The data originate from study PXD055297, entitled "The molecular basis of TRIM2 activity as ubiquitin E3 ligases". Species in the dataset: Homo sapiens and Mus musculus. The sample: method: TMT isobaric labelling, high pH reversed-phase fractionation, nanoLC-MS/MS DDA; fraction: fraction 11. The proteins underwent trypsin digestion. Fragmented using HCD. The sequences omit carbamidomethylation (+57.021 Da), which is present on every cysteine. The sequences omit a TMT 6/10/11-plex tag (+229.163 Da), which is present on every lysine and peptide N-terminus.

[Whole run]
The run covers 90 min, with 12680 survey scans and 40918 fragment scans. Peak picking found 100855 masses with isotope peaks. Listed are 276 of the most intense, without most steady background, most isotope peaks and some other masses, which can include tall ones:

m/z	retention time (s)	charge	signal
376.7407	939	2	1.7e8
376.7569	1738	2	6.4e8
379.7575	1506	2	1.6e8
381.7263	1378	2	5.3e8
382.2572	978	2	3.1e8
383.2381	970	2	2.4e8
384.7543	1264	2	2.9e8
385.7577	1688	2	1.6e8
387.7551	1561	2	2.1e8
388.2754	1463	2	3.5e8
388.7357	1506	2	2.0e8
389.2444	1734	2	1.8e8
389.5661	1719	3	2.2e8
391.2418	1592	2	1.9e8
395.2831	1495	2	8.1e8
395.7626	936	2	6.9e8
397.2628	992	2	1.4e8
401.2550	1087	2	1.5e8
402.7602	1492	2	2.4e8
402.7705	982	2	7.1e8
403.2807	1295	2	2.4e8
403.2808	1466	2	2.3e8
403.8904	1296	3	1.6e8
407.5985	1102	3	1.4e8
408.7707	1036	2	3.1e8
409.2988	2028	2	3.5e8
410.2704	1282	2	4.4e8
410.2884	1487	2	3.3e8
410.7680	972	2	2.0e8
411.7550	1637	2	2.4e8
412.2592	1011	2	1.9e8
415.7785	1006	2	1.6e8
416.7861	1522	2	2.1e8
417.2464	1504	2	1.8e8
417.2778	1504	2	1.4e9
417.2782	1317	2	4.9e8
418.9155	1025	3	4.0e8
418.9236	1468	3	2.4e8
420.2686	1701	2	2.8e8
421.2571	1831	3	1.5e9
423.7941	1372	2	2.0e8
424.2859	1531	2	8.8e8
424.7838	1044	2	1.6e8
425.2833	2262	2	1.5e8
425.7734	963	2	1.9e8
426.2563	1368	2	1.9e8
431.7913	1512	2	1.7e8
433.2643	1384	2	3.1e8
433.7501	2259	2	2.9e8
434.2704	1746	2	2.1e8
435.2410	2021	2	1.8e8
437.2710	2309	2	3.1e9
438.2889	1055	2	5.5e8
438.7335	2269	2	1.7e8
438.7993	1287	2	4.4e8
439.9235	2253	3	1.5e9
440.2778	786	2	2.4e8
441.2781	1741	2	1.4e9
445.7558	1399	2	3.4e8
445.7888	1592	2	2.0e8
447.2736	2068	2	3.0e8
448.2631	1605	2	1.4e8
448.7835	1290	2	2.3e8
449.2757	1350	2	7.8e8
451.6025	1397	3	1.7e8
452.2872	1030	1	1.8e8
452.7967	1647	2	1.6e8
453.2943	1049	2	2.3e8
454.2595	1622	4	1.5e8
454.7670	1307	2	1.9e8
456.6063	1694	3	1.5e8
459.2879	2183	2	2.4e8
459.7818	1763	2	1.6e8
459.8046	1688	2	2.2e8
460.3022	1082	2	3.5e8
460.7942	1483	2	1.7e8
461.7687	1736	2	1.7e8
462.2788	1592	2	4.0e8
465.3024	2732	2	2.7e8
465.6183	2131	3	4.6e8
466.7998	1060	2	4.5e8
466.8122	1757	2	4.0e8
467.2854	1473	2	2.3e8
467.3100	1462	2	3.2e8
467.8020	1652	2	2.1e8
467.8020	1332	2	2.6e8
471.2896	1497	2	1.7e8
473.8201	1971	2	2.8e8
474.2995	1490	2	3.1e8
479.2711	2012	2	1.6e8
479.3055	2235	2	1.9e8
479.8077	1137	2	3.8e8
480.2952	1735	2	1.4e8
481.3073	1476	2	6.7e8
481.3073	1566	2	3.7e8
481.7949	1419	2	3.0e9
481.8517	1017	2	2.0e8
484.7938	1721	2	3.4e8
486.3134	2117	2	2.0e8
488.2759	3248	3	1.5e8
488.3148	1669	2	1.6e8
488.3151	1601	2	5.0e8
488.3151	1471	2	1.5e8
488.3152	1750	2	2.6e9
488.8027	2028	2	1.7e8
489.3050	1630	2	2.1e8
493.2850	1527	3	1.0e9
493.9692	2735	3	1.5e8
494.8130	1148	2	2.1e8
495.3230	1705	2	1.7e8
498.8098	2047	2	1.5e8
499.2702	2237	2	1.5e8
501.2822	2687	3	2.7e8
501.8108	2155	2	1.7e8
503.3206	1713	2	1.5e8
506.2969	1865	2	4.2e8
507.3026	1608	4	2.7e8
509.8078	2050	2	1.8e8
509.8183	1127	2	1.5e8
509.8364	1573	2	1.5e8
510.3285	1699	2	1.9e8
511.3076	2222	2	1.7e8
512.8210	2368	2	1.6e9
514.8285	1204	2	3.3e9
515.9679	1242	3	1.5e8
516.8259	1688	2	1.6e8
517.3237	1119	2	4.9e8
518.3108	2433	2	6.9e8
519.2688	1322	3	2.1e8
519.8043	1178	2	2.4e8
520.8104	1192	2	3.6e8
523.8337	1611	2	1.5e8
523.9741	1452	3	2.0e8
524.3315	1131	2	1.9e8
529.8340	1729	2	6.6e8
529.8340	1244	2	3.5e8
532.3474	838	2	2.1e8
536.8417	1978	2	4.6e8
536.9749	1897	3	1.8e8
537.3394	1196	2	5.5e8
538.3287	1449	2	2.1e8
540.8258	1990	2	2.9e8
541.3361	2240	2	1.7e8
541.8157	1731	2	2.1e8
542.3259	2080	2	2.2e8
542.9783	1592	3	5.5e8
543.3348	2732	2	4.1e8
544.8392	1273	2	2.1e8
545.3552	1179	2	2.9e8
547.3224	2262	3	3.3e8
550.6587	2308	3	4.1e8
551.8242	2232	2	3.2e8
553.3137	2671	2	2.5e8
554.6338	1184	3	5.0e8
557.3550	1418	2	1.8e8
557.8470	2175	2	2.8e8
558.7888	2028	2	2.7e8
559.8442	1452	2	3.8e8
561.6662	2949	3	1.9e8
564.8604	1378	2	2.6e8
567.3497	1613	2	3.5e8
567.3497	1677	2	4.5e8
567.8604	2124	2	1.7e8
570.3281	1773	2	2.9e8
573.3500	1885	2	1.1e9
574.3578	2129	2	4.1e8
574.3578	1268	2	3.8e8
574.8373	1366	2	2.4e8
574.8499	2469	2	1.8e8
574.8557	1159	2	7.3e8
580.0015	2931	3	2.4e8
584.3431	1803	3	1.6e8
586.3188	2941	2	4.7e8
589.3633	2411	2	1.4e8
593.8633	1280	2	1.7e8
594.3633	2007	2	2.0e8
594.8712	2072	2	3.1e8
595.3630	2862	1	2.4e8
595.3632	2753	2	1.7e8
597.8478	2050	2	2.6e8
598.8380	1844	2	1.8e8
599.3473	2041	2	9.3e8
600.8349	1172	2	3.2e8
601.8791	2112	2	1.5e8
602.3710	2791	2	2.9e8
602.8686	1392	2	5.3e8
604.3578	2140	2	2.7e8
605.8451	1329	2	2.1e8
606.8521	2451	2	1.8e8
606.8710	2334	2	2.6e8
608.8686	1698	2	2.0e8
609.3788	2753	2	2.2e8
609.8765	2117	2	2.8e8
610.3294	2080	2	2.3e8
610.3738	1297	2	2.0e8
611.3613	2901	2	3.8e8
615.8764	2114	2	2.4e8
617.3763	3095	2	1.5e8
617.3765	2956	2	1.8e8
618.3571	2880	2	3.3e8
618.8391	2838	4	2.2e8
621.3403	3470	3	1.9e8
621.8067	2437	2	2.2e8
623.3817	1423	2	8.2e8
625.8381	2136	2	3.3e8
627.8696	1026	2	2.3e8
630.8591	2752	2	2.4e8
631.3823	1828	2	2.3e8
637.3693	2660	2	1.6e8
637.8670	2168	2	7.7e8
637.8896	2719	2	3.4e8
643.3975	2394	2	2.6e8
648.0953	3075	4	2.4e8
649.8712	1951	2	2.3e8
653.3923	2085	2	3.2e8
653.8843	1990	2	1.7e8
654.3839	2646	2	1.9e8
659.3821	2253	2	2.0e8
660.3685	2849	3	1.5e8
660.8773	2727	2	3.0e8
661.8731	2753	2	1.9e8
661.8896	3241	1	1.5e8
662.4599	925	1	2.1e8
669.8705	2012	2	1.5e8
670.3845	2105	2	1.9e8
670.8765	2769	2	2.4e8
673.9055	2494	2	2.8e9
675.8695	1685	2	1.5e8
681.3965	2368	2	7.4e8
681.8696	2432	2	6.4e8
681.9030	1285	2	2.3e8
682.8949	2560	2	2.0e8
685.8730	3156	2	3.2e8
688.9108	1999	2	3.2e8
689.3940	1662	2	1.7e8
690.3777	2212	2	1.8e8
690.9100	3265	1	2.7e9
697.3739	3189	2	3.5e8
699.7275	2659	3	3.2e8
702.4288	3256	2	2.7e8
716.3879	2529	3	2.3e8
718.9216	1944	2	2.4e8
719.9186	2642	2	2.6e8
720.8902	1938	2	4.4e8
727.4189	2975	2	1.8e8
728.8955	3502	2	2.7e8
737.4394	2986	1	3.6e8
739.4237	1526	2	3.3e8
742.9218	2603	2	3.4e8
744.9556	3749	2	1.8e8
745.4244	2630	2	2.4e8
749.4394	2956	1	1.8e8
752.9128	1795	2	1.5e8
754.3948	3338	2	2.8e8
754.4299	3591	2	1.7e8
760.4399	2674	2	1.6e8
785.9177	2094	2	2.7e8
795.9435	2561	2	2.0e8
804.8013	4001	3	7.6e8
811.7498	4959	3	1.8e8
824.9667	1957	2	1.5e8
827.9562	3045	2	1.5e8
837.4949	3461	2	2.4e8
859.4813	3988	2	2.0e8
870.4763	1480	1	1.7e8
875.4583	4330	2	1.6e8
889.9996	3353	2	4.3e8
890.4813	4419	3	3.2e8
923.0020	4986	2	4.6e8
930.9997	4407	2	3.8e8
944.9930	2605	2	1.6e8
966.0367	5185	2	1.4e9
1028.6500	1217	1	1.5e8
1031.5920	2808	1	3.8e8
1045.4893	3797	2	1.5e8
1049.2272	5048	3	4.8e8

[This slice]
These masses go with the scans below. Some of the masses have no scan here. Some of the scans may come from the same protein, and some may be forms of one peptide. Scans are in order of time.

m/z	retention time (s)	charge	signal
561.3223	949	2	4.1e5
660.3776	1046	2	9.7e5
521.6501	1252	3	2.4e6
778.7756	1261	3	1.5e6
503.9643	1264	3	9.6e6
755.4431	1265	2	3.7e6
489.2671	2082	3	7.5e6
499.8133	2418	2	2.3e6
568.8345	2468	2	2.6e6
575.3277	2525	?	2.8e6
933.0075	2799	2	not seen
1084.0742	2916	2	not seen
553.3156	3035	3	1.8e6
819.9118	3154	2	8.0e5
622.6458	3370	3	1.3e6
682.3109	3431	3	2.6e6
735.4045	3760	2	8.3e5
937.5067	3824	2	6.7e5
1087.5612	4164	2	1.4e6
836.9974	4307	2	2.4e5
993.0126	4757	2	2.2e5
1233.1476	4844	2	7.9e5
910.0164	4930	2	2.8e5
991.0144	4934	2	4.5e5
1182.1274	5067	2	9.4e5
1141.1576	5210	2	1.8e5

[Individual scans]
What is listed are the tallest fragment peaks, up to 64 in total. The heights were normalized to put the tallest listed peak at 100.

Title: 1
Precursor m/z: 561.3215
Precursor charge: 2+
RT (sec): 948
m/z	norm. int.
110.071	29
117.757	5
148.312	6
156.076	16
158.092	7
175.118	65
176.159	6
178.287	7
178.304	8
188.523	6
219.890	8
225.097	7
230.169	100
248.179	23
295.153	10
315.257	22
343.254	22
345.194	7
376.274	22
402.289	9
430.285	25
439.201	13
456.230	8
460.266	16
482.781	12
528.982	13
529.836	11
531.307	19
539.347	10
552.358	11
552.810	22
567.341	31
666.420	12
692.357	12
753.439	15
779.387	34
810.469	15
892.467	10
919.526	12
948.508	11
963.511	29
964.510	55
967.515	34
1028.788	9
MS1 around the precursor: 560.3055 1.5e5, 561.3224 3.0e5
Peptide: LSHVSGHR
Chance of being right: 99%
Source protein: Serine--tRNA ligase, mitochondrial (Sars2, Q9JJL8)
Fragment matches: 110.071 [H immonium], 158.092 [y1-NH3], 175.118 [y1], 225.097 [internal SH], 230.169 [cleaved tag], 295.153 [y2-NH3], 315.257 [a1], 343.254 [b1], 402.289 [a2], 430.285 [b2], 439.201 [y4-NH3], 456.230 [y4], 539.347 [a3], 552.810 [precursor-NH3++], 567.341 [b3], 666.420 [b4], 692.357 [y6], 753.439 [b5], 779.387 [y7], 810.469 [b6]

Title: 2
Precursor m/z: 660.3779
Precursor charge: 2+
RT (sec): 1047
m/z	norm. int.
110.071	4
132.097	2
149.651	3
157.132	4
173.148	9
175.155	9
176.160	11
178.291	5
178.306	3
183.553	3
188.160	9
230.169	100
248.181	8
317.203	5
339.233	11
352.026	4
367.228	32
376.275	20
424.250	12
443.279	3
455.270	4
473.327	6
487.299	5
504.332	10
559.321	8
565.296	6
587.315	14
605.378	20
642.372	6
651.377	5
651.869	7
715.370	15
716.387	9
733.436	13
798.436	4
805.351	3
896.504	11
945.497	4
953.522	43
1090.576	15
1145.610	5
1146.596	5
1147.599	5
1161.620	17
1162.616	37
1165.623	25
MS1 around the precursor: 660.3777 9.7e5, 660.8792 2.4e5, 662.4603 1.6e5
Peptide: HGYQTQK
Chance of being right: 99%
Source protein: Arylsulfatase K (Arsk, Q9D2L1)
Fragment matches: 110.071 [H immonium], 230.169 [cleaved tag], 339.233 [a1], 367.228 [b1], 376.275 [y1], 424.250 [b2], 504.332 [y2], 559.321 [a3], 587.315 [b3], 605.378 [y3], 715.370 [b4], 733.436 [y4], 896.504 [y5], 953.522 [y6]

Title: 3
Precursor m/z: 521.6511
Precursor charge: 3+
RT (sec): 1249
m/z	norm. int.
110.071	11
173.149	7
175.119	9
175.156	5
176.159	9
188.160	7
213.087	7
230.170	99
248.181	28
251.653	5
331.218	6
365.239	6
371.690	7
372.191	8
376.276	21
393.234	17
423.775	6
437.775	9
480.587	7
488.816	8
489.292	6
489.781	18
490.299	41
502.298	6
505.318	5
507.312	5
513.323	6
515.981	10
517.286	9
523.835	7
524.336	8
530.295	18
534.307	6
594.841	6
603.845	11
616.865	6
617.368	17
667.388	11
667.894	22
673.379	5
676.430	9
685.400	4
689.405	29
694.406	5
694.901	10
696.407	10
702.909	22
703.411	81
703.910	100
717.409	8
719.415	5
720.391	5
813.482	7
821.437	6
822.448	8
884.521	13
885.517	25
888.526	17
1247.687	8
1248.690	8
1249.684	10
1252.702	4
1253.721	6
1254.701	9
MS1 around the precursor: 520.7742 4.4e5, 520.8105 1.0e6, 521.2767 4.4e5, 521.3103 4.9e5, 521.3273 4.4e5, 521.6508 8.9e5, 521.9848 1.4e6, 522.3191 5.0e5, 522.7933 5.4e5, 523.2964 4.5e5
Peptide: TGEKPSEK
Chance of being right: 70%
Source protein: Large ribosomal subunit protein bL32m (Mrpl32, Q9DCI9), if the peptide is right
Fragment matches: 230.170 [cleaved tag], 331.218 [b1], 376.276 [y1], 437.775 [b4++], 489.292 [a3], 505.318 [y2], 515.981 [precursor-NH3+++], 517.286 [b3], 523.835 [y5++], 524.336 [y5++ iso1], 616.865 [y7++], 689.405 [y4]

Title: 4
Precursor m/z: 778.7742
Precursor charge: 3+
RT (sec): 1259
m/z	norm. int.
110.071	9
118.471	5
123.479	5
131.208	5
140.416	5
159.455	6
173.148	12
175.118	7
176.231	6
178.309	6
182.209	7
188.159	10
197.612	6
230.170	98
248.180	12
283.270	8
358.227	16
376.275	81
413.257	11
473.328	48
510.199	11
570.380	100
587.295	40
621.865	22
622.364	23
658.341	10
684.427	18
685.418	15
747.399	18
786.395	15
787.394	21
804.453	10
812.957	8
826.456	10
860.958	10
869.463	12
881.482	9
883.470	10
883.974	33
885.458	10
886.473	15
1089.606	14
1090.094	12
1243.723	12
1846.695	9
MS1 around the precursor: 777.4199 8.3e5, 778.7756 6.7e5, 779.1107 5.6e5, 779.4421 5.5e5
Peptide: QNDAQVKPSSHNPPK
Chance of being right: 99%
Source protein: E3 ubiquitin-protein ligase UHRF2 (Uhrf2, Q7TMI3)
Fragment matches: 110.071 [H immonium], 230.170 [cleaved tag], 358.227 [b1], 376.275 [y1], 473.328 [y2], 570.380 [y3], 587.295 [b3], 621.865 [b7++], 622.364 [b7++ iso1], 658.341 [b4], 684.427 [y4], 786.395 [b5], 804.453 [y5-NH3], 885.458 [b6]

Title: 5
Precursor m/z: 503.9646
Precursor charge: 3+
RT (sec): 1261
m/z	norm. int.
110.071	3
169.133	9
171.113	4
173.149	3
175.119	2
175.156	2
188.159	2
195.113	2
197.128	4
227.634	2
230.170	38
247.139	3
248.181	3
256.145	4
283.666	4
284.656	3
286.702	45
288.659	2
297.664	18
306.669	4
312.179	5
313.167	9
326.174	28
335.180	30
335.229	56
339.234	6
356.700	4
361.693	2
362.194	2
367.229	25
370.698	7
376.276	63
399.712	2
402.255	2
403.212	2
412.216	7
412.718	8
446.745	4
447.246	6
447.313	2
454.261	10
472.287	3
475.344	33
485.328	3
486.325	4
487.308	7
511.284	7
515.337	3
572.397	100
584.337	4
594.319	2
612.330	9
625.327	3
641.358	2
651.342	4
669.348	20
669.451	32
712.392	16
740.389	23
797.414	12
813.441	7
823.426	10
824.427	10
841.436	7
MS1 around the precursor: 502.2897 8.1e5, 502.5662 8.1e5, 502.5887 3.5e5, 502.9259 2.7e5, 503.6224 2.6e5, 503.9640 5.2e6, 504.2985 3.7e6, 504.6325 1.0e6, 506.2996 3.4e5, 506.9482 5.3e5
Peptide: HSGTGATPPVK
Chance of being right: 99%
Source protein: Paired amphipathic helix protein Sin3a (Sin3a, Q60520)
Fragment matches: 110.071 [H immonium], 169.133 [internal PV-CO], 195.113 [internal PP], 197.128 [internal PV], 227.634 [b2++], 230.170 [cleaved tag], 247.139 [b3-H2O++], 256.145 [b3++], 286.702 [y3++], 297.664 [b4-H2O++], 306.669 [b4++], 326.174 [b5-H2O++], 335.180 [b5++], 335.229 [y4++], 339.234 [a1], 361.693 [b6-H2O++], 367.229 [b1], 370.698 [b6++], 376.276 [y1], 412.216 [b7-H2O++], 412.718 [b7-H2O++ iso1], 454.261 [b2], 475.344 [y2], 511.284 [b3], 572.397 [y3], 584.337 [a4], 594.319 [b4-H2O], 612.330 [b4], 641.358 [a5], 651.342 [b5-H2O], 669.348 [b5], 669.451 [y4], 712.392 [a6], 740.389 [b6], 813.441 [a7], 823.426 [b7-H2O], 841.436 [b7]

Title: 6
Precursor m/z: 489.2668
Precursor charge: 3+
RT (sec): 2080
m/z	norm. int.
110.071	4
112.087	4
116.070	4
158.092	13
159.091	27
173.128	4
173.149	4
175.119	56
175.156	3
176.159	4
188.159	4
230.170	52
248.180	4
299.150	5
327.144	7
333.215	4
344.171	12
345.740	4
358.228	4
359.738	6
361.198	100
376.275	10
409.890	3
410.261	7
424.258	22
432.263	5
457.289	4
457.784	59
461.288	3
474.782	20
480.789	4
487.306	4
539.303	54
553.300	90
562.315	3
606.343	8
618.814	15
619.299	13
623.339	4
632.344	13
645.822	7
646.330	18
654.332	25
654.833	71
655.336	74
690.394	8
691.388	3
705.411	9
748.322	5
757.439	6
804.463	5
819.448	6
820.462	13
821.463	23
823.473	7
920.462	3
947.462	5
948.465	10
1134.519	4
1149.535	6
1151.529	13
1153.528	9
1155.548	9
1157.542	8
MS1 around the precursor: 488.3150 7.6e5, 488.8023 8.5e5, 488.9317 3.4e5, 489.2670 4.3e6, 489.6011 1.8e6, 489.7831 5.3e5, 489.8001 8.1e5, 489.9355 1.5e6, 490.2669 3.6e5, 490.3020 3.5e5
Peptide: MKEEEWR
Chance of being right: 85%
Source protein: Paired amphipathic helix protein Sin3a (Sin3a, Q60520)
Fragment matches: 112.087 [R-NH3 immonium], 158.092 [y1-NH3], 159.091 [W immonium], 175.119 [y1], 230.170 [cleaved tag], 333.215 [a1], 344.171 [y2-NH3], 359.738 [b2++], 361.198 [y2], 424.258 [b3++], 553.300 [b5++], 748.322 [y5]

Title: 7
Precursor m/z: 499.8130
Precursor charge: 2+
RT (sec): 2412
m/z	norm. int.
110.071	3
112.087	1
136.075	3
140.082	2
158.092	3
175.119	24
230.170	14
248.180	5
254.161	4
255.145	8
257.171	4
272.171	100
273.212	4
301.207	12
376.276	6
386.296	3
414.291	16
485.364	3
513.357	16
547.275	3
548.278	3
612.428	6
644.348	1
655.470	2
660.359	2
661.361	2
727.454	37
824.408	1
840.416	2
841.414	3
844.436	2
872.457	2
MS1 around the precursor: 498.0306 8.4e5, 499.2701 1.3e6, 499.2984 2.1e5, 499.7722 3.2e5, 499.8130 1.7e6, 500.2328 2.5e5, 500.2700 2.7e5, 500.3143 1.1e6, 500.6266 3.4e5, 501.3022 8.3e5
Peptide: unidentified

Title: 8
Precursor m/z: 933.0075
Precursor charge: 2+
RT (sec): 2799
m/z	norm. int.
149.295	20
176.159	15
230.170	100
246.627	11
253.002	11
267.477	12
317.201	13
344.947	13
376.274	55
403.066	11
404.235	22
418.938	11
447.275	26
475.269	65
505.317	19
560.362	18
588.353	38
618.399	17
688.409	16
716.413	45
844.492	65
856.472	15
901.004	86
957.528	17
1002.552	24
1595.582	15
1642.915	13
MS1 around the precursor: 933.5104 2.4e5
Peptide: SSAIQM[+15.9949]GTPELEK
Chance of being right: 99%
Source protein: A-kinase anchor protein 5 (Akap5, D3YVF0)
Fragment matches: 230.170 [cleaved tag], 317.201 [b1], 376.274 [y1], 404.235 [b2], 447.275 [a3], 475.269 [b3], 505.317 [y2], 560.362 [a4], 588.353 [b4], 618.399 [y3], 716.413 [b5], 844.492 [y5], 856.472 [b7-CH4SO], 901.004 [precursor-CH4SO++]

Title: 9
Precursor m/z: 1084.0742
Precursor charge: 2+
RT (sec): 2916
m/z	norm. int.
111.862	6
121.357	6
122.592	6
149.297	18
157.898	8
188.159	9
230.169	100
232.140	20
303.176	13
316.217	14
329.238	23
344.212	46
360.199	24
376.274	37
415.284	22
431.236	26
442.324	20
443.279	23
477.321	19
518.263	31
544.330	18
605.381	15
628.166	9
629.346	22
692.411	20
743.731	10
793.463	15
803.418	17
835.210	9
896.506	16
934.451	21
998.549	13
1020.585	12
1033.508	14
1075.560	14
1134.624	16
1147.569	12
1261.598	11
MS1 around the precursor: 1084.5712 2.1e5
Peptide: NVGESSMVNGGLTSQTK
Chance of being right: 99%
Source protein: Protein spire homolog 1 (Spire1, Q52KF3)
Fragment matches: 230.169 [cleaved tag], 316.217 [a1], 344.212 [b1], 376.274 [y1], 415.284 [a2], 443.279 [b2], 477.321 [y2], 605.381 [y3], 629.346 [b4], 692.411 [y4], 793.463 [y5], 803.418 [b6], 934.451 [b7], 1020.585 [y8], 1033.508 [b8], 1075.560 [precursor-NH3++], 1134.624 [y9], 1147.569 [b9], 1261.598 [b11]

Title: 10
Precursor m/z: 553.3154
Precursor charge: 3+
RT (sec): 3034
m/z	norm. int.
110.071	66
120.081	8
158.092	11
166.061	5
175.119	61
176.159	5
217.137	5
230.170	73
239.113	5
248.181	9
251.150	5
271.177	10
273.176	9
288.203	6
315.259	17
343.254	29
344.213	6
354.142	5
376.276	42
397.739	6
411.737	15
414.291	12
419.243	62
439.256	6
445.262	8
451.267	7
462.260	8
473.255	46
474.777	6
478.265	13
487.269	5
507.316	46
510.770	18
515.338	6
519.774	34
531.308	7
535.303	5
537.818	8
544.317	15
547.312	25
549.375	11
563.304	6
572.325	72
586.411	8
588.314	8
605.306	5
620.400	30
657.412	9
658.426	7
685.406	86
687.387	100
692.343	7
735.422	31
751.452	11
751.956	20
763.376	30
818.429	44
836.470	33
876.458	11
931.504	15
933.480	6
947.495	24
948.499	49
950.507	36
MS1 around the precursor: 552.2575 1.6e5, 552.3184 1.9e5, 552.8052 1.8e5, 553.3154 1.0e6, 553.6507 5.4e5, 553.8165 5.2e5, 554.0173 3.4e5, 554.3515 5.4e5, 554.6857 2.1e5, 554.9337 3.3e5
Peptide: NEVLHTDIMK
Chance of being right: 99%
Source protein: BRD4-interacting chromatin-remodeling complex-associated protein-like (Bicral, Q8CHH5)
Fragment matches: 110.071 [H immonium], 230.170 [cleaved tag], 239.113 [internal HT], 251.150 [internal LH], 344.213 [b1], 354.142 [internal HTD], 376.276 [y1], 411.737 [b5++], 445.262 [a2], 451.267 [internal VLHT], 462.260 [b6++], 473.255 [b2], 478.265 [y6-H2O++], 487.269 [y6++], 507.316 [y2], 510.770 [b7-H2O++], 519.774 [b7++], 535.303 [y7-NH3++], 547.312 [precursor-H2O+++], 572.325 [b3], 620.400 [y3], 657.412 [a4], 685.406 [b4], 735.422 [y4], 836.470 [y5]

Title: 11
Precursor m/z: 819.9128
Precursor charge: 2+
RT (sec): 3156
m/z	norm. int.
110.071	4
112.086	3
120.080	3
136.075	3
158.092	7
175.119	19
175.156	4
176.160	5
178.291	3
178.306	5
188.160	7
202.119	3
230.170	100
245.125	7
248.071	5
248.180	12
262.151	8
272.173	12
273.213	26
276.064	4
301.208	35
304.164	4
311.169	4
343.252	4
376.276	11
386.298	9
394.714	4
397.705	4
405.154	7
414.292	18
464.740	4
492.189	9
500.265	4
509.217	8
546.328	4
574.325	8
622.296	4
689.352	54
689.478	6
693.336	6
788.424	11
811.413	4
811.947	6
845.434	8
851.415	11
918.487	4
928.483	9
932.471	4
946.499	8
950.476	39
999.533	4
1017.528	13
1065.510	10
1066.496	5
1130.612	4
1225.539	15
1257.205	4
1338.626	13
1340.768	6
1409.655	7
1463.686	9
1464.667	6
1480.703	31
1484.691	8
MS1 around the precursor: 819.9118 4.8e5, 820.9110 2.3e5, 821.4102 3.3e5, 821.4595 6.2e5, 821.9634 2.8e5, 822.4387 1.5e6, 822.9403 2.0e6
Peptide: ALCDVGTAISCSR
Chance of being right: 99%
Source protein: Vitamin K epoxide reductase complex subunit 1 (Vkorc1, Q9CRC0)
Fragment matches: 112.086 [R-NH3 immonium], 158.092 [y1-NH3], 175.119 [y1], 230.170 [cleaved tag], 245.125 [y2-NH3], 248.071 [internal SC], 262.151 [y2], 273.213 [a1], 276.064 [internal CD], 301.208 [b1], 386.298 [a2], 405.154 [y3-NH3], 414.292 [b2], 492.189 [y4-NH3], 509.217 [y4], 546.328 [a3], 574.325 [b3], 622.296 [y5], 689.352 [b4], 693.336 [y6], 788.424 [b5], 811.413 [precursor-NH3++], 845.434 [b6], 851.415 [y8], 928.483 [b7-H2O], 932.471 [y9-H2O], 946.499 [b7], 950.476 [y9], 999.533 [b8-H2O], 1017.528 [b8], 1065.510 [y10], 1130.612 [b9], 1225.539 [y11], 1338.626 [y12]

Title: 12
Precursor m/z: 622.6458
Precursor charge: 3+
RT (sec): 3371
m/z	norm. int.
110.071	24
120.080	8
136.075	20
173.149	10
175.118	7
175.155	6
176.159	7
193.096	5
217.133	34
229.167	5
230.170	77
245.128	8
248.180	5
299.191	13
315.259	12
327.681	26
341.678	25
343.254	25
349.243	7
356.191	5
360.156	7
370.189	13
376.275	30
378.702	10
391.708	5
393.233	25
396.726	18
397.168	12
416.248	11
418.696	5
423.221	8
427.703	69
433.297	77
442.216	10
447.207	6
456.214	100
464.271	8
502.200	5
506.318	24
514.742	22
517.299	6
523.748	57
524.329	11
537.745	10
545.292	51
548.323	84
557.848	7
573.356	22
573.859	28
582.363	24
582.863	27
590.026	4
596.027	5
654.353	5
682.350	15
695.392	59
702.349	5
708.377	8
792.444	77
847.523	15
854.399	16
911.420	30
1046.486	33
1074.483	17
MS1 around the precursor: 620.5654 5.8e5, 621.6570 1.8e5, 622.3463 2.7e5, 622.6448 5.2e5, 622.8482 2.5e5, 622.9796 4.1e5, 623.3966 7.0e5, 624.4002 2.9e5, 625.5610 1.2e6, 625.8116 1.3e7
Peptide: WEHGDGYPFDGK
Chance of being right: 99%
Source protein: 72 kDa type IV collagenase (Mmp2, P33434)
Fragment matches: 110.071 [H immonium], 120.080 [F immonium], 136.075 [Y immonium], 217.133 [internal PF-CO], 230.170 [cleaved tag], 245.128 [internal PF], 341.678 [b3++], 360.156 [internal PFD], 370.189 [b4++], 376.275 [y1], 396.726 [y5++], 416.248 [b1], 418.696 [b5-H2O++], 427.703 [b5++], 433.297 [y2], 447.207 [b6-H2O++], 456.214 [b6++], 517.299 [a2], 537.745 [b7++], 545.292 [b2], 548.323 [y3], 654.353 [a3], 682.350 [b3], 695.392 [y4], 792.444 [y5], 854.399 [b5], 911.420 [b6], 1046.486 [a7], 1074.483 [b7]

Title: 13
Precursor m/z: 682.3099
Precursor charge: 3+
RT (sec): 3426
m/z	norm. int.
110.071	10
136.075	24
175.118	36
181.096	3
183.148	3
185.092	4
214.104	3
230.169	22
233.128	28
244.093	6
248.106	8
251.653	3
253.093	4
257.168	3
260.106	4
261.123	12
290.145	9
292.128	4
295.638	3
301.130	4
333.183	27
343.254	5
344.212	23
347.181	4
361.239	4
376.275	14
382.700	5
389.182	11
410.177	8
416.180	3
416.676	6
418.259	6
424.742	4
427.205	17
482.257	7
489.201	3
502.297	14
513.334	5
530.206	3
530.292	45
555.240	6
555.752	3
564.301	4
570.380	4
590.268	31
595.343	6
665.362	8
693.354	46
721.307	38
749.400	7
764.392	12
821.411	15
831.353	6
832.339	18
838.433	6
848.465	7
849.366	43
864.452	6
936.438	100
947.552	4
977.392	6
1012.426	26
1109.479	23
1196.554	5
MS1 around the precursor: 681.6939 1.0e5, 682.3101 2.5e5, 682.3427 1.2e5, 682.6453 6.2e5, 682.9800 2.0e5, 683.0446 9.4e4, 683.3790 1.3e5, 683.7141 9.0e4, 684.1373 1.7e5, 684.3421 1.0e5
Peptide: NWYAGDPYQMYHDR
Chance of being right: 99%
Source protein: Large ribosomal subunit protein bL35m (Mrpl35, Q9CQL6)
Fragment matches: 110.071 [H immonium], 136.075 [Y immonium], 175.118 [y1], 214.104 [y3++], 230.169 [cleaved tag], 233.128 [internal PY-CO], 244.093 [internal AGD], 253.093 [internal HD], 260.106 [internal QM], 261.123 [internal PY], 290.145 [y2], 292.128 [internal YQ], 295.638 [y4++], 301.130 [internal YH], 344.212 [b1], 389.182 [internal PYQ], 410.177 [y3-NH3], 416.180 [y6-H2O++], 416.676 [y6-NH3++], 427.205 [y3], 502.297 [a2], 530.292 [b2], 555.240 [y8++], 590.268 [y4], 665.362 [a3], 693.354 [b3], 721.307 [y5], 764.392 [b4], 821.411 [b5], 831.353 [y6-H2O], 832.339 [y6-NH3], 849.366 [y6], 936.438 [b6], 1012.426 [y7], 1109.479 [y8], 1196.554 [b8]

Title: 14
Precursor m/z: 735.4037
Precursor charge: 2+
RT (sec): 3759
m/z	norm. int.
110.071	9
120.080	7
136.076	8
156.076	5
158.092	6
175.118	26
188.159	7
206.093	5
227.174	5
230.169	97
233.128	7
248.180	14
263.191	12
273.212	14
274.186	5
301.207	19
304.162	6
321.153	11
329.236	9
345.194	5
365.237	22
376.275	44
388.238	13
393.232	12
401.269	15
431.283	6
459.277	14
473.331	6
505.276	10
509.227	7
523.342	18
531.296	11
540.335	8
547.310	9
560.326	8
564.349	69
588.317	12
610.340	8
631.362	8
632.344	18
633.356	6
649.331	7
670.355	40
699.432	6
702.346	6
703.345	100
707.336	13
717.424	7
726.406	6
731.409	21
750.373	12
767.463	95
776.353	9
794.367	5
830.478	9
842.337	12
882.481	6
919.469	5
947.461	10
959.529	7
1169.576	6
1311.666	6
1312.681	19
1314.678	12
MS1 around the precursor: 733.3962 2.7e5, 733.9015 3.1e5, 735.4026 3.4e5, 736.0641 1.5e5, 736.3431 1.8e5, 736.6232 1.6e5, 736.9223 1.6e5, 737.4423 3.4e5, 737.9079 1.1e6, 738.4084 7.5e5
Peptide: ASAEDPFFK
Chance of being right: 99%
Source protein: Sal-like protein 3 (Sall3, Q62255)
Fragment matches: 120.080 [F immonium], 230.169 [cleaved tag], 273.212 [a1], 301.207 [b1], 376.275 [y1], 388.238 [b2], 431.283 [a3], 459.277 [b3], 523.342 [y2], 560.326 [a4], 588.317 [b4], 703.345 [b5], 767.463 [y4], 882.481 [y5], 919.469 [a7], 947.461 [b7]

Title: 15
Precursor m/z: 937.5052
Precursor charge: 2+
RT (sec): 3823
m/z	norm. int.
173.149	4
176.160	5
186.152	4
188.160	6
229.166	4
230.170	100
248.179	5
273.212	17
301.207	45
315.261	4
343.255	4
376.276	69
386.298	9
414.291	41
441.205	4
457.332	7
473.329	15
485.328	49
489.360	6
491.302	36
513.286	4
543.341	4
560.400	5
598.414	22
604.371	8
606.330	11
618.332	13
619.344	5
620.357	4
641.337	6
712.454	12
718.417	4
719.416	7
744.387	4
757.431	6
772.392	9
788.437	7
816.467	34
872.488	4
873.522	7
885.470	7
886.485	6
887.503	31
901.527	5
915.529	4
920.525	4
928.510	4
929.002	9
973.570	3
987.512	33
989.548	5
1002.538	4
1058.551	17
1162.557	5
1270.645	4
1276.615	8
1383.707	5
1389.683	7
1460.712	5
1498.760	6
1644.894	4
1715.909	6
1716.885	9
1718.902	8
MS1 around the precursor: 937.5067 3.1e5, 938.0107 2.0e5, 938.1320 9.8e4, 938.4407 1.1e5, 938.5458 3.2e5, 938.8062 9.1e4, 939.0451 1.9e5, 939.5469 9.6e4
Peptide: ALALNCDAPLDDK
Chance of being right: 99%
Source protein: E3 ubiquitin-protein ligase UHRF2 (Uhrf2, Q7TMI3)
Fragment matches: 230.170 [cleaved tag], 273.212 [a1], 301.207 [b1], 376.276 [y1], 386.298 [a2], 414.291 [b2], 457.332 [a3], 485.328 [b3], 491.302 [y2], 598.414 [b4], 606.330 [y3], 712.454 [b5], 719.416 [y4], 816.467 [y5], 872.488 [b6], 887.503 [y6], 928.510 [precursor-H2O++], 929.002 [precursor-NH3++], 987.512 [b7], 1002.538 [y7], 1058.551 [b8], 1162.557 [y8], 1276.615 [y9], 1383.707 [b11], 1389.683 [y10], 1460.712 [y11]

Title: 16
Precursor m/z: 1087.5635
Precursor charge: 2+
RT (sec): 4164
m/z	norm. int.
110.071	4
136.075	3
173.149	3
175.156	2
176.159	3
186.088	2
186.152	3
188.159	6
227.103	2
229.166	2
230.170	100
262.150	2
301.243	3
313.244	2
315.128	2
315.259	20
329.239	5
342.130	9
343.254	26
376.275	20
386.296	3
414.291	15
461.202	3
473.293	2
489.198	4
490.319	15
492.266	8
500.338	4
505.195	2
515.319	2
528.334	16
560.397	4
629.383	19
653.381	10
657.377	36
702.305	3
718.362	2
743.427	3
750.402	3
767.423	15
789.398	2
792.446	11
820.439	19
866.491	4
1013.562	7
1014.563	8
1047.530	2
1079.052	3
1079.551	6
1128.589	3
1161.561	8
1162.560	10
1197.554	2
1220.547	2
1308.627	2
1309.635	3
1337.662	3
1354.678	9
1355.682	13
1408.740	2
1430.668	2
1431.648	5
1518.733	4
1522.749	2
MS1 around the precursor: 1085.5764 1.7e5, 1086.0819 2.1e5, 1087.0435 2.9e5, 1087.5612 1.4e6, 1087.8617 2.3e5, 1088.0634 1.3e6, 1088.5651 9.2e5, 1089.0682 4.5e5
Peptide: IANEYPEDFVNYNK
Chance of being right: 99%
Source protein: Inactive phospholipase C-like protein 1 (Plcl1, Q3USB7)
Fragment matches: 136.075 [Y immonium], 186.088 [internal AN], 227.103 [internal PE], 230.170 [cleaved tag], 315.128 [internal ANE], 315.259 [a1], 342.130 [internal PED], 343.254 [b1], 376.275 [y1], 386.296 [a2], 414.291 [b2], 473.293 [y2-NH3], 489.198 [internal PEDF], 490.319 [y2], 500.338 [a3], 505.195 [internal YPED], 528.334 [b3], 629.383 [a4], 653.381 [y3], 657.377 [b4], 702.305 [internal PEDFVN], 750.402 [y4-NH3], 767.423 [y4], 792.446 [a5], 820.439 [b5], 866.491 [y5], 1013.562 [y6], 1014.563 [y6 iso1], 1079.052 [precursor-NH3++], 1079.551 [precursor-NH3++ iso1], 1128.589 [y7], 1161.561 [b8], 1162.560 [b8 iso1], 1308.627 [b9], 1309.635 [b9 iso1], 1337.662 [y9-NH3], 1354.678 [y9], 1355.682 [y9 iso1]

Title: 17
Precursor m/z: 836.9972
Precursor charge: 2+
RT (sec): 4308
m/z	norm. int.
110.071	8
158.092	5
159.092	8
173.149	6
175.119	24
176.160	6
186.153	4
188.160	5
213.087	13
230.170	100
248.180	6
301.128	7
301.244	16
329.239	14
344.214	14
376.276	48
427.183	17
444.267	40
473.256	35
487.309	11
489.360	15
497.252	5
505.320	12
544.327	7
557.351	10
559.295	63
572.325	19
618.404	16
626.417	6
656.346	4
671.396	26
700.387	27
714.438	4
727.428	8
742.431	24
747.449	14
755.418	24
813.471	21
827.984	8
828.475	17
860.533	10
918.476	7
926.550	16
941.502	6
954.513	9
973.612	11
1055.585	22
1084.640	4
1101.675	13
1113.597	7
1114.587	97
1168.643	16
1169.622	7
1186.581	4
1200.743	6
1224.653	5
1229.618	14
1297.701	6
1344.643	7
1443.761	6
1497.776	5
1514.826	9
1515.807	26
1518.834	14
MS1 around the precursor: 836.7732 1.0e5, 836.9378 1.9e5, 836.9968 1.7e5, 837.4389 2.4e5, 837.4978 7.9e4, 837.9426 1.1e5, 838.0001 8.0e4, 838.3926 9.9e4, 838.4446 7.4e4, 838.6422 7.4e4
Peptide: NEVQLLEIEK
Chance of being right: 99%
Source protein: MORC family CW-type zinc finger protein 3 (Morc3, F7BJB9)
Fragment matches: 230.170 [cleaved tag], 344.214 [b1], 376.276 [y1], 473.256 [b2], 487.309 [y6++], 505.320 [y2], 544.327 [a3], 572.325 [b3], 618.404 [y3], 700.387 [b4], 747.449 [y4], 813.471 [b5], 827.984 [precursor-H2O++], 828.475 [precursor-NH3++], 860.533 [y5], 926.550 [b6], 973.612 [y6], 1055.585 [b7], 1084.640 [y7-NH3], 1101.675 [y7], 1200.743 [y8]

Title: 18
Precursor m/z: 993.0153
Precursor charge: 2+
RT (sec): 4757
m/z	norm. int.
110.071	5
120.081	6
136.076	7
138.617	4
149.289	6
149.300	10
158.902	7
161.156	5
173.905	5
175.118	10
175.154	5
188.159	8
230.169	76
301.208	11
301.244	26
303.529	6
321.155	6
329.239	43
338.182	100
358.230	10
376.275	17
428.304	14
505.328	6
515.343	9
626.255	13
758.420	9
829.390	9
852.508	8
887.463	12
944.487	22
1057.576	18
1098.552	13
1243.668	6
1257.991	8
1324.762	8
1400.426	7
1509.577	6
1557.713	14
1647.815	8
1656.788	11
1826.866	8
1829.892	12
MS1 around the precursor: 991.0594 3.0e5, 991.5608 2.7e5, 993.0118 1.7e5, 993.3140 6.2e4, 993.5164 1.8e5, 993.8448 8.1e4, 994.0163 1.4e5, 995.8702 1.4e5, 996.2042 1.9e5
Peptide: VVSGGEEGLVSVW[+3.9949]DYR
Chance of being right: 85%
Source protein: F-box/WD repeat-containing protein 8 (Fbxw8, Q8BIA4)
Fragment matches: 136.076 [Y immonium], 175.118 [y1], 230.169 [cleaved tag], 301.244 [a1], 321.155 [y2-NH3], 329.239 [b1], 338.182 [y2], 428.304 [b2], 515.343 [b3], 626.255 [y4-NH3], 758.420 [b6], 829.390 [y6], 887.463 [b7], 944.487 [b8], 1057.576 [b9], 1098.552 [y9], 1243.668 [b11], 1557.713 [y14], 1647.815 [b14], 1656.788 [y15]

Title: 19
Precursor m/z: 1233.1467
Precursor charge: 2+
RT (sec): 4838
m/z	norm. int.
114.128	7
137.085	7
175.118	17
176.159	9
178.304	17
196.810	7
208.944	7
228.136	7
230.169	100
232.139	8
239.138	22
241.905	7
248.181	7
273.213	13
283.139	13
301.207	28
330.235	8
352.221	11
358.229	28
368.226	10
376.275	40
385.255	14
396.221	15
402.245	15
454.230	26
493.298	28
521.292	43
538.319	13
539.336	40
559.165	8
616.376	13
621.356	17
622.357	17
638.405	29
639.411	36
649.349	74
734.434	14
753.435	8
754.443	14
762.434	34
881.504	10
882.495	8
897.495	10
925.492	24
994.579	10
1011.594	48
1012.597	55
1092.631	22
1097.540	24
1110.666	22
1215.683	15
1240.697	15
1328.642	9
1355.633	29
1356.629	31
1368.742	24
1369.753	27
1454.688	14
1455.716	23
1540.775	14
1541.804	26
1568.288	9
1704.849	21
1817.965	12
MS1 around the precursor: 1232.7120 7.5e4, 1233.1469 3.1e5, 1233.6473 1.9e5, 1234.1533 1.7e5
Peptide: AGYQLYGDEEVPAGGIITGIGR
Chance of being right: 99%
Source protein: Methylcrotonoyl-CoA carboxylase beta chain, mitochondrial (Mccc2, Q3ULD5)
Fragment matches: 175.118 [y1], 230.169 [cleaved tag], 232.139 [y2], 273.213 [a1], 283.139 [internal PAGG], 301.207 [b1], 330.235 [a2], 358.229 [b2], 396.221 [internal PAGGI], 402.245 [y4], 493.298 [a3], 521.292 [b3], 616.376 [y6], 621.356 [a4], 649.349 [b4], 734.434 [a5], 762.434 [b5], 897.495 [a6], 925.492 [b6], 994.579 [y11-NH3], 1011.594 [y11], 1012.597 [y11 iso1], 1097.540 [b8], 1110.666 [y12], 1355.633 [b10], 1356.629 [b10 iso1], 1368.742 [y14], 1369.753 [y14 iso1], 1454.688 [b11], 1540.775 [y16]

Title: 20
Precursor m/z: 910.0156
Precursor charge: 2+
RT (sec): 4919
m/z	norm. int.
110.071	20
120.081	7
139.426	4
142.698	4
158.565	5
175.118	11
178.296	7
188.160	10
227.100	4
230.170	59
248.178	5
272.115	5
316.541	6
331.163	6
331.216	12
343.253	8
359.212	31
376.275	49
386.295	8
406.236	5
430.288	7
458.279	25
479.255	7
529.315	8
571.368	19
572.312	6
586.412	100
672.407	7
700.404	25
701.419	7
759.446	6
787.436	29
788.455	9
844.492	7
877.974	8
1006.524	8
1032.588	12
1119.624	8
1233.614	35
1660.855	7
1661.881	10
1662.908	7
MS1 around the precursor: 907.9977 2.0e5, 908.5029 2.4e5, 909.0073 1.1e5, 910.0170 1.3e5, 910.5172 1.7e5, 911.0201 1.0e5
Peptide: EVLESPFSDPLK
Chance of being right: 95%
Source protein: Trinucleotide repeat-containing gene 18 protein (Tnrc18, Q80WC3)
Fragment matches: 120.081 [F immonium], 230.170 [cleaved tag], 331.216 [a1], 359.212 [b1], 376.275 [y1], 430.288 [a2], 458.279 [b2], 571.368 [b3], 586.412 [y3], 672.407 [a4], 700.404 [b4], 759.446 [a5], 787.436 [b5], 1032.588 [y7], 1119.624 [y8], 1233.614 [b9]

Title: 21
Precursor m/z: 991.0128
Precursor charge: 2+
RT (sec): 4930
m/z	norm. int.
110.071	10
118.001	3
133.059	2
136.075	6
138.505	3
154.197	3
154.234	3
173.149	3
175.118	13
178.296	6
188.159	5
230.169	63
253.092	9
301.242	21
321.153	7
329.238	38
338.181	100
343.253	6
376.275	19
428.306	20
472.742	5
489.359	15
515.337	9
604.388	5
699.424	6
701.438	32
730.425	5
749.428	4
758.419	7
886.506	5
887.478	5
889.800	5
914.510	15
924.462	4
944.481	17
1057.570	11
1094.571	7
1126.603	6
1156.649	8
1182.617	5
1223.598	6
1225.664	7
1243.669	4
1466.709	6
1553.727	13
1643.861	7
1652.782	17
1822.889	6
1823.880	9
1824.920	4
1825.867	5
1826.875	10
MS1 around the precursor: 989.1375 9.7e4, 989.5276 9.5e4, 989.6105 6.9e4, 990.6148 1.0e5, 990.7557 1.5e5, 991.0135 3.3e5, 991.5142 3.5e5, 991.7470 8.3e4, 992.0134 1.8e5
Against scan 18, this peptide measures about 4.01 Da lighter. The peaks in common include that scan's b3, b6, b7, b8, b9, b11, y1 and y2. Shifted by that mass: scan 18's y9 to 1094.571, y14 to 1553.727, y15 to 1652.782.
Peptide: VVSGGEEGLVSVWDYR
Chance of being right: 99%
Source protein: F-box/WD repeat-containing protein 8 (Fbxw8, Q8BIA4)
Fragment matches: 136.075 [Y immonium], 175.118 [y1], 230.169 [cleaved tag], 301.242 [a1], 321.153 [y2-NH3], 329.238 [b1], 338.181 [y2], 428.306 [b2], 515.337 [b3], 730.425 [a6], 758.419 [b6], 887.478 [b7], 924.462 [y7], 944.481 [b8], 1057.570 [b9], 1094.571 [y9], 1156.649 [b10], 1223.598 [y10], 1225.664 [b11-H2O], 1243.669 [b11], 1466.709 [y13], 1553.727 [y14], 1643.861 [b14], 1652.782 [y15]

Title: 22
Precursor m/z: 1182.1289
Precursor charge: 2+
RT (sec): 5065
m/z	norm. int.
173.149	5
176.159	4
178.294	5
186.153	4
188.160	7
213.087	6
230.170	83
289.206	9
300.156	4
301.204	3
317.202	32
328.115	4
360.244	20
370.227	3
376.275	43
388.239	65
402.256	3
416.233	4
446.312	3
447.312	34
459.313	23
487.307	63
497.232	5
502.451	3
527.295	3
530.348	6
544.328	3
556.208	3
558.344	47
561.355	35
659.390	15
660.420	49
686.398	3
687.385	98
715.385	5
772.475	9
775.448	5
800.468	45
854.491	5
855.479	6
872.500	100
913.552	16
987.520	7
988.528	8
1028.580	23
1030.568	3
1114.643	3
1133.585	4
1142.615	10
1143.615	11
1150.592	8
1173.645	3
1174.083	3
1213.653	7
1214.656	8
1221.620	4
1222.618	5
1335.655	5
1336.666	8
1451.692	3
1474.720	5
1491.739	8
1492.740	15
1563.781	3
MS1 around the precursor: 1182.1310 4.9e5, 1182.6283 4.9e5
Peptide: SAVAELIDNAYDPDVNAK
Chance of being right: 99%
Source protein: MORC family CW-type zinc finger protein 3 (Morc3, F7BJB9)
Fragment matches: 213.087 [internal DP], 230.170 [cleaved tag], 289.206 [a1], 300.156 [internal VAE], 317.202 [b1], 328.115 [internal DPD], 360.244 [a2], 370.227 [b2-H2O], 376.275 [y1], 388.239 [b2], 447.312 [y2], 459.313 [a3], 487.307 [b3], 497.232 [internal PDVNA], 530.348 [a4], 544.328 [y3-NH3], 558.344 [b4], 561.355 [y3], 659.390 [a5], 660.420 [y4], 687.385 [b5], 772.475 [a6], 775.448 [y5], 800.468 [b6], 854.491 [y6-H2O], 855.479 [y6-NH3], 872.500 [y6], 913.552 [b7], 987.520 [y7], 988.528 [y7 iso1], 1028.580 [b8], 1142.615 [b9], 1143.615 [b9 iso1], 1150.592 [y8], 1213.653 [b10], 1214.656 [b10 iso1], 1221.620 [y9], 1222.618 [y9 iso1], 1335.655 [y10], 1336.666 [y10 iso1], 1474.720 [b12-NH3], 1491.739 [b12], 1563.781 [y12]

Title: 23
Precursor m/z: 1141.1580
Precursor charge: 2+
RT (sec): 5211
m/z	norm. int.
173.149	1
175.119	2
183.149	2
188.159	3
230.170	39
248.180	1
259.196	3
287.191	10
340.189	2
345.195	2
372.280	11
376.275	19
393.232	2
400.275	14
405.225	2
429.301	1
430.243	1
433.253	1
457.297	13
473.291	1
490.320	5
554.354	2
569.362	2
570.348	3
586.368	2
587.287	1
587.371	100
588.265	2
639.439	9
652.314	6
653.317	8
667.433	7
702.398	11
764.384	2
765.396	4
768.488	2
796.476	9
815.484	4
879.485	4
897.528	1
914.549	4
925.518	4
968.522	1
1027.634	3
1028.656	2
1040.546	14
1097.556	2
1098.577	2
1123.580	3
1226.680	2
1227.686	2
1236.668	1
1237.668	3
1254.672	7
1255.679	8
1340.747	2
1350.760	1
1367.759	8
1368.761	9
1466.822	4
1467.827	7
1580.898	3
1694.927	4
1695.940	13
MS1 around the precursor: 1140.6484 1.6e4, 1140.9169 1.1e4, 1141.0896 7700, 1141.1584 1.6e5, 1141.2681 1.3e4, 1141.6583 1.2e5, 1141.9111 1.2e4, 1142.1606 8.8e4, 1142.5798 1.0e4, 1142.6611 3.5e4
Peptide: GLGPIEEDTILVIDPNK
Chance of being right: 99%
Source protein: Peptidyl-glycine alpha-amidating monooxygenase (Pam, P97467)
Fragment matches: 230.170 [cleaved tag], 259.196 [a1], 287.191 [b1], 340.189 [internal PIE], 372.280 [a2], 376.275 [y1], 400.275 [b2], 429.301 [a3], 457.297 [b3], 473.291 [y2-NH3], 490.320 [y2], 554.354 [b4], 569.362 [y3-H2O], 570.348 [y3-NH3], 587.371 [y3], 639.439 [a5], 667.433 [b5], 702.398 [y4], 796.476 [b6], 815.484 [y5], 897.528 [y6-NH3], 914.549 [y6], 925.518 [b7], 1027.634 [y7], 1040.546 [b8], 1123.580 [b9-H2O], 1226.680 [a10], 1227.686 [a10 iso1], 1236.668 [b10-H2O], 1254.672 [b10], 1255.679 [b10 iso1], 1367.759 [b11], 1368.761 [b11 iso1], 1466.822 [b12], 1467.827 [y11-H2O], 1694.927 [b14]

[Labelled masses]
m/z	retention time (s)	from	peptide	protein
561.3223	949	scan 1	LSHVSGHR	Sars2
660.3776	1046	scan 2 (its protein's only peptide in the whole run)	HGYQTQK	Arsk (rests on one peptide)
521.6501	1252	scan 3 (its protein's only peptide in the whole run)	TGEKPSEK (uncertain)	Mrpl32, if the peptide is right (rests on one peptide)
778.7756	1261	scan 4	QNDAQVKPSSHNPPK	Uhrf2
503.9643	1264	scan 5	HSGTGATPPVK	Sin3a
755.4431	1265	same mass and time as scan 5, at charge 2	HSGTGATPPVK	Sin3a
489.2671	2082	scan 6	MKEEEWR	Sin3a
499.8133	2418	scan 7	unassigned	-
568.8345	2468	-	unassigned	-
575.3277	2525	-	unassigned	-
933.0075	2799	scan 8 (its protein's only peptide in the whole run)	SSAIQM[+15.9949]GTPELEK	Akap5 (rests on one peptide)
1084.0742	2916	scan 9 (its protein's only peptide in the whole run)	NVGESSMVNGGLTSQTK	Spire1 (rests on one peptide)
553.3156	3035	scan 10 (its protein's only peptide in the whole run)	NEVLHTDIMK	Bicral (rests on one peptide)
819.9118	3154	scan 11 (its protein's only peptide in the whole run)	ALCDVGTAISCSR	Vkorc1 (rests on one peptide)
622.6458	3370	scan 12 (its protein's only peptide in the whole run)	WEHGDGYPFDGK	Mmp2 (rests on one peptide)
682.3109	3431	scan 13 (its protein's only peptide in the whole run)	NWYAGDPYQMYHDR	Mrpl35 (rests on one peptide)
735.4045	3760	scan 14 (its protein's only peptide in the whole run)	ASAEDPFFK	Sall3 (rests on one peptide)
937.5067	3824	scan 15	ALALNCDAPLDDK	Uhrf2
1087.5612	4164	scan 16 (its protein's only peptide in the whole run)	IANEYPEDFVNYNK	Plcl1 (rests on one peptide)
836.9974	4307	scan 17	NEVQLLEIEK	Morc3
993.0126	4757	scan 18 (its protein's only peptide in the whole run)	VVSGGEEGLVSVW[+3.9949]DYR	Fbxw8 (rests on one peptide)
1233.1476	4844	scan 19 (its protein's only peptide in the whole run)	AGYQLYGDEEVPAGGIITGIGR	Mccc2 (rests on one peptide)
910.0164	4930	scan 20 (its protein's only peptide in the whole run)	EVLESPFSDPLK	Tnrc18 (rests on one peptide)
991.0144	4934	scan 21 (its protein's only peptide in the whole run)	VVSGGEEGLVSVWDYR	Fbxw8 (rests on one peptide)
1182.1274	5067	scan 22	SAVAELIDNAYDPDVNAK	Morc3
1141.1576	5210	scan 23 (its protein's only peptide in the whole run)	GLGPIEEDTILVIDPNK	Pam (rests on one peptide)

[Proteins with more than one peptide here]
- Scans 4 and 15: 2 peptides of E3 ubiquitin-protein ligase UHRF2 (Uhrf2, Q7TMI3). These scans cover residues 85-99 and 537-549 of its 803 residues.
- Scans 5 and 6: 2 peptides of Paired amphipathic helix protein Sin3a (Sin3a, Q60520). These scans cover residues 430-440 and 702-708 of its 1274 residues.
- Scans 17 and 22: 2 peptides of MORC family CW-type zinc finger protein 3 (Morc3, F7BJB9). These scans cover residues 31-48 and 838-847 of its 942 residues.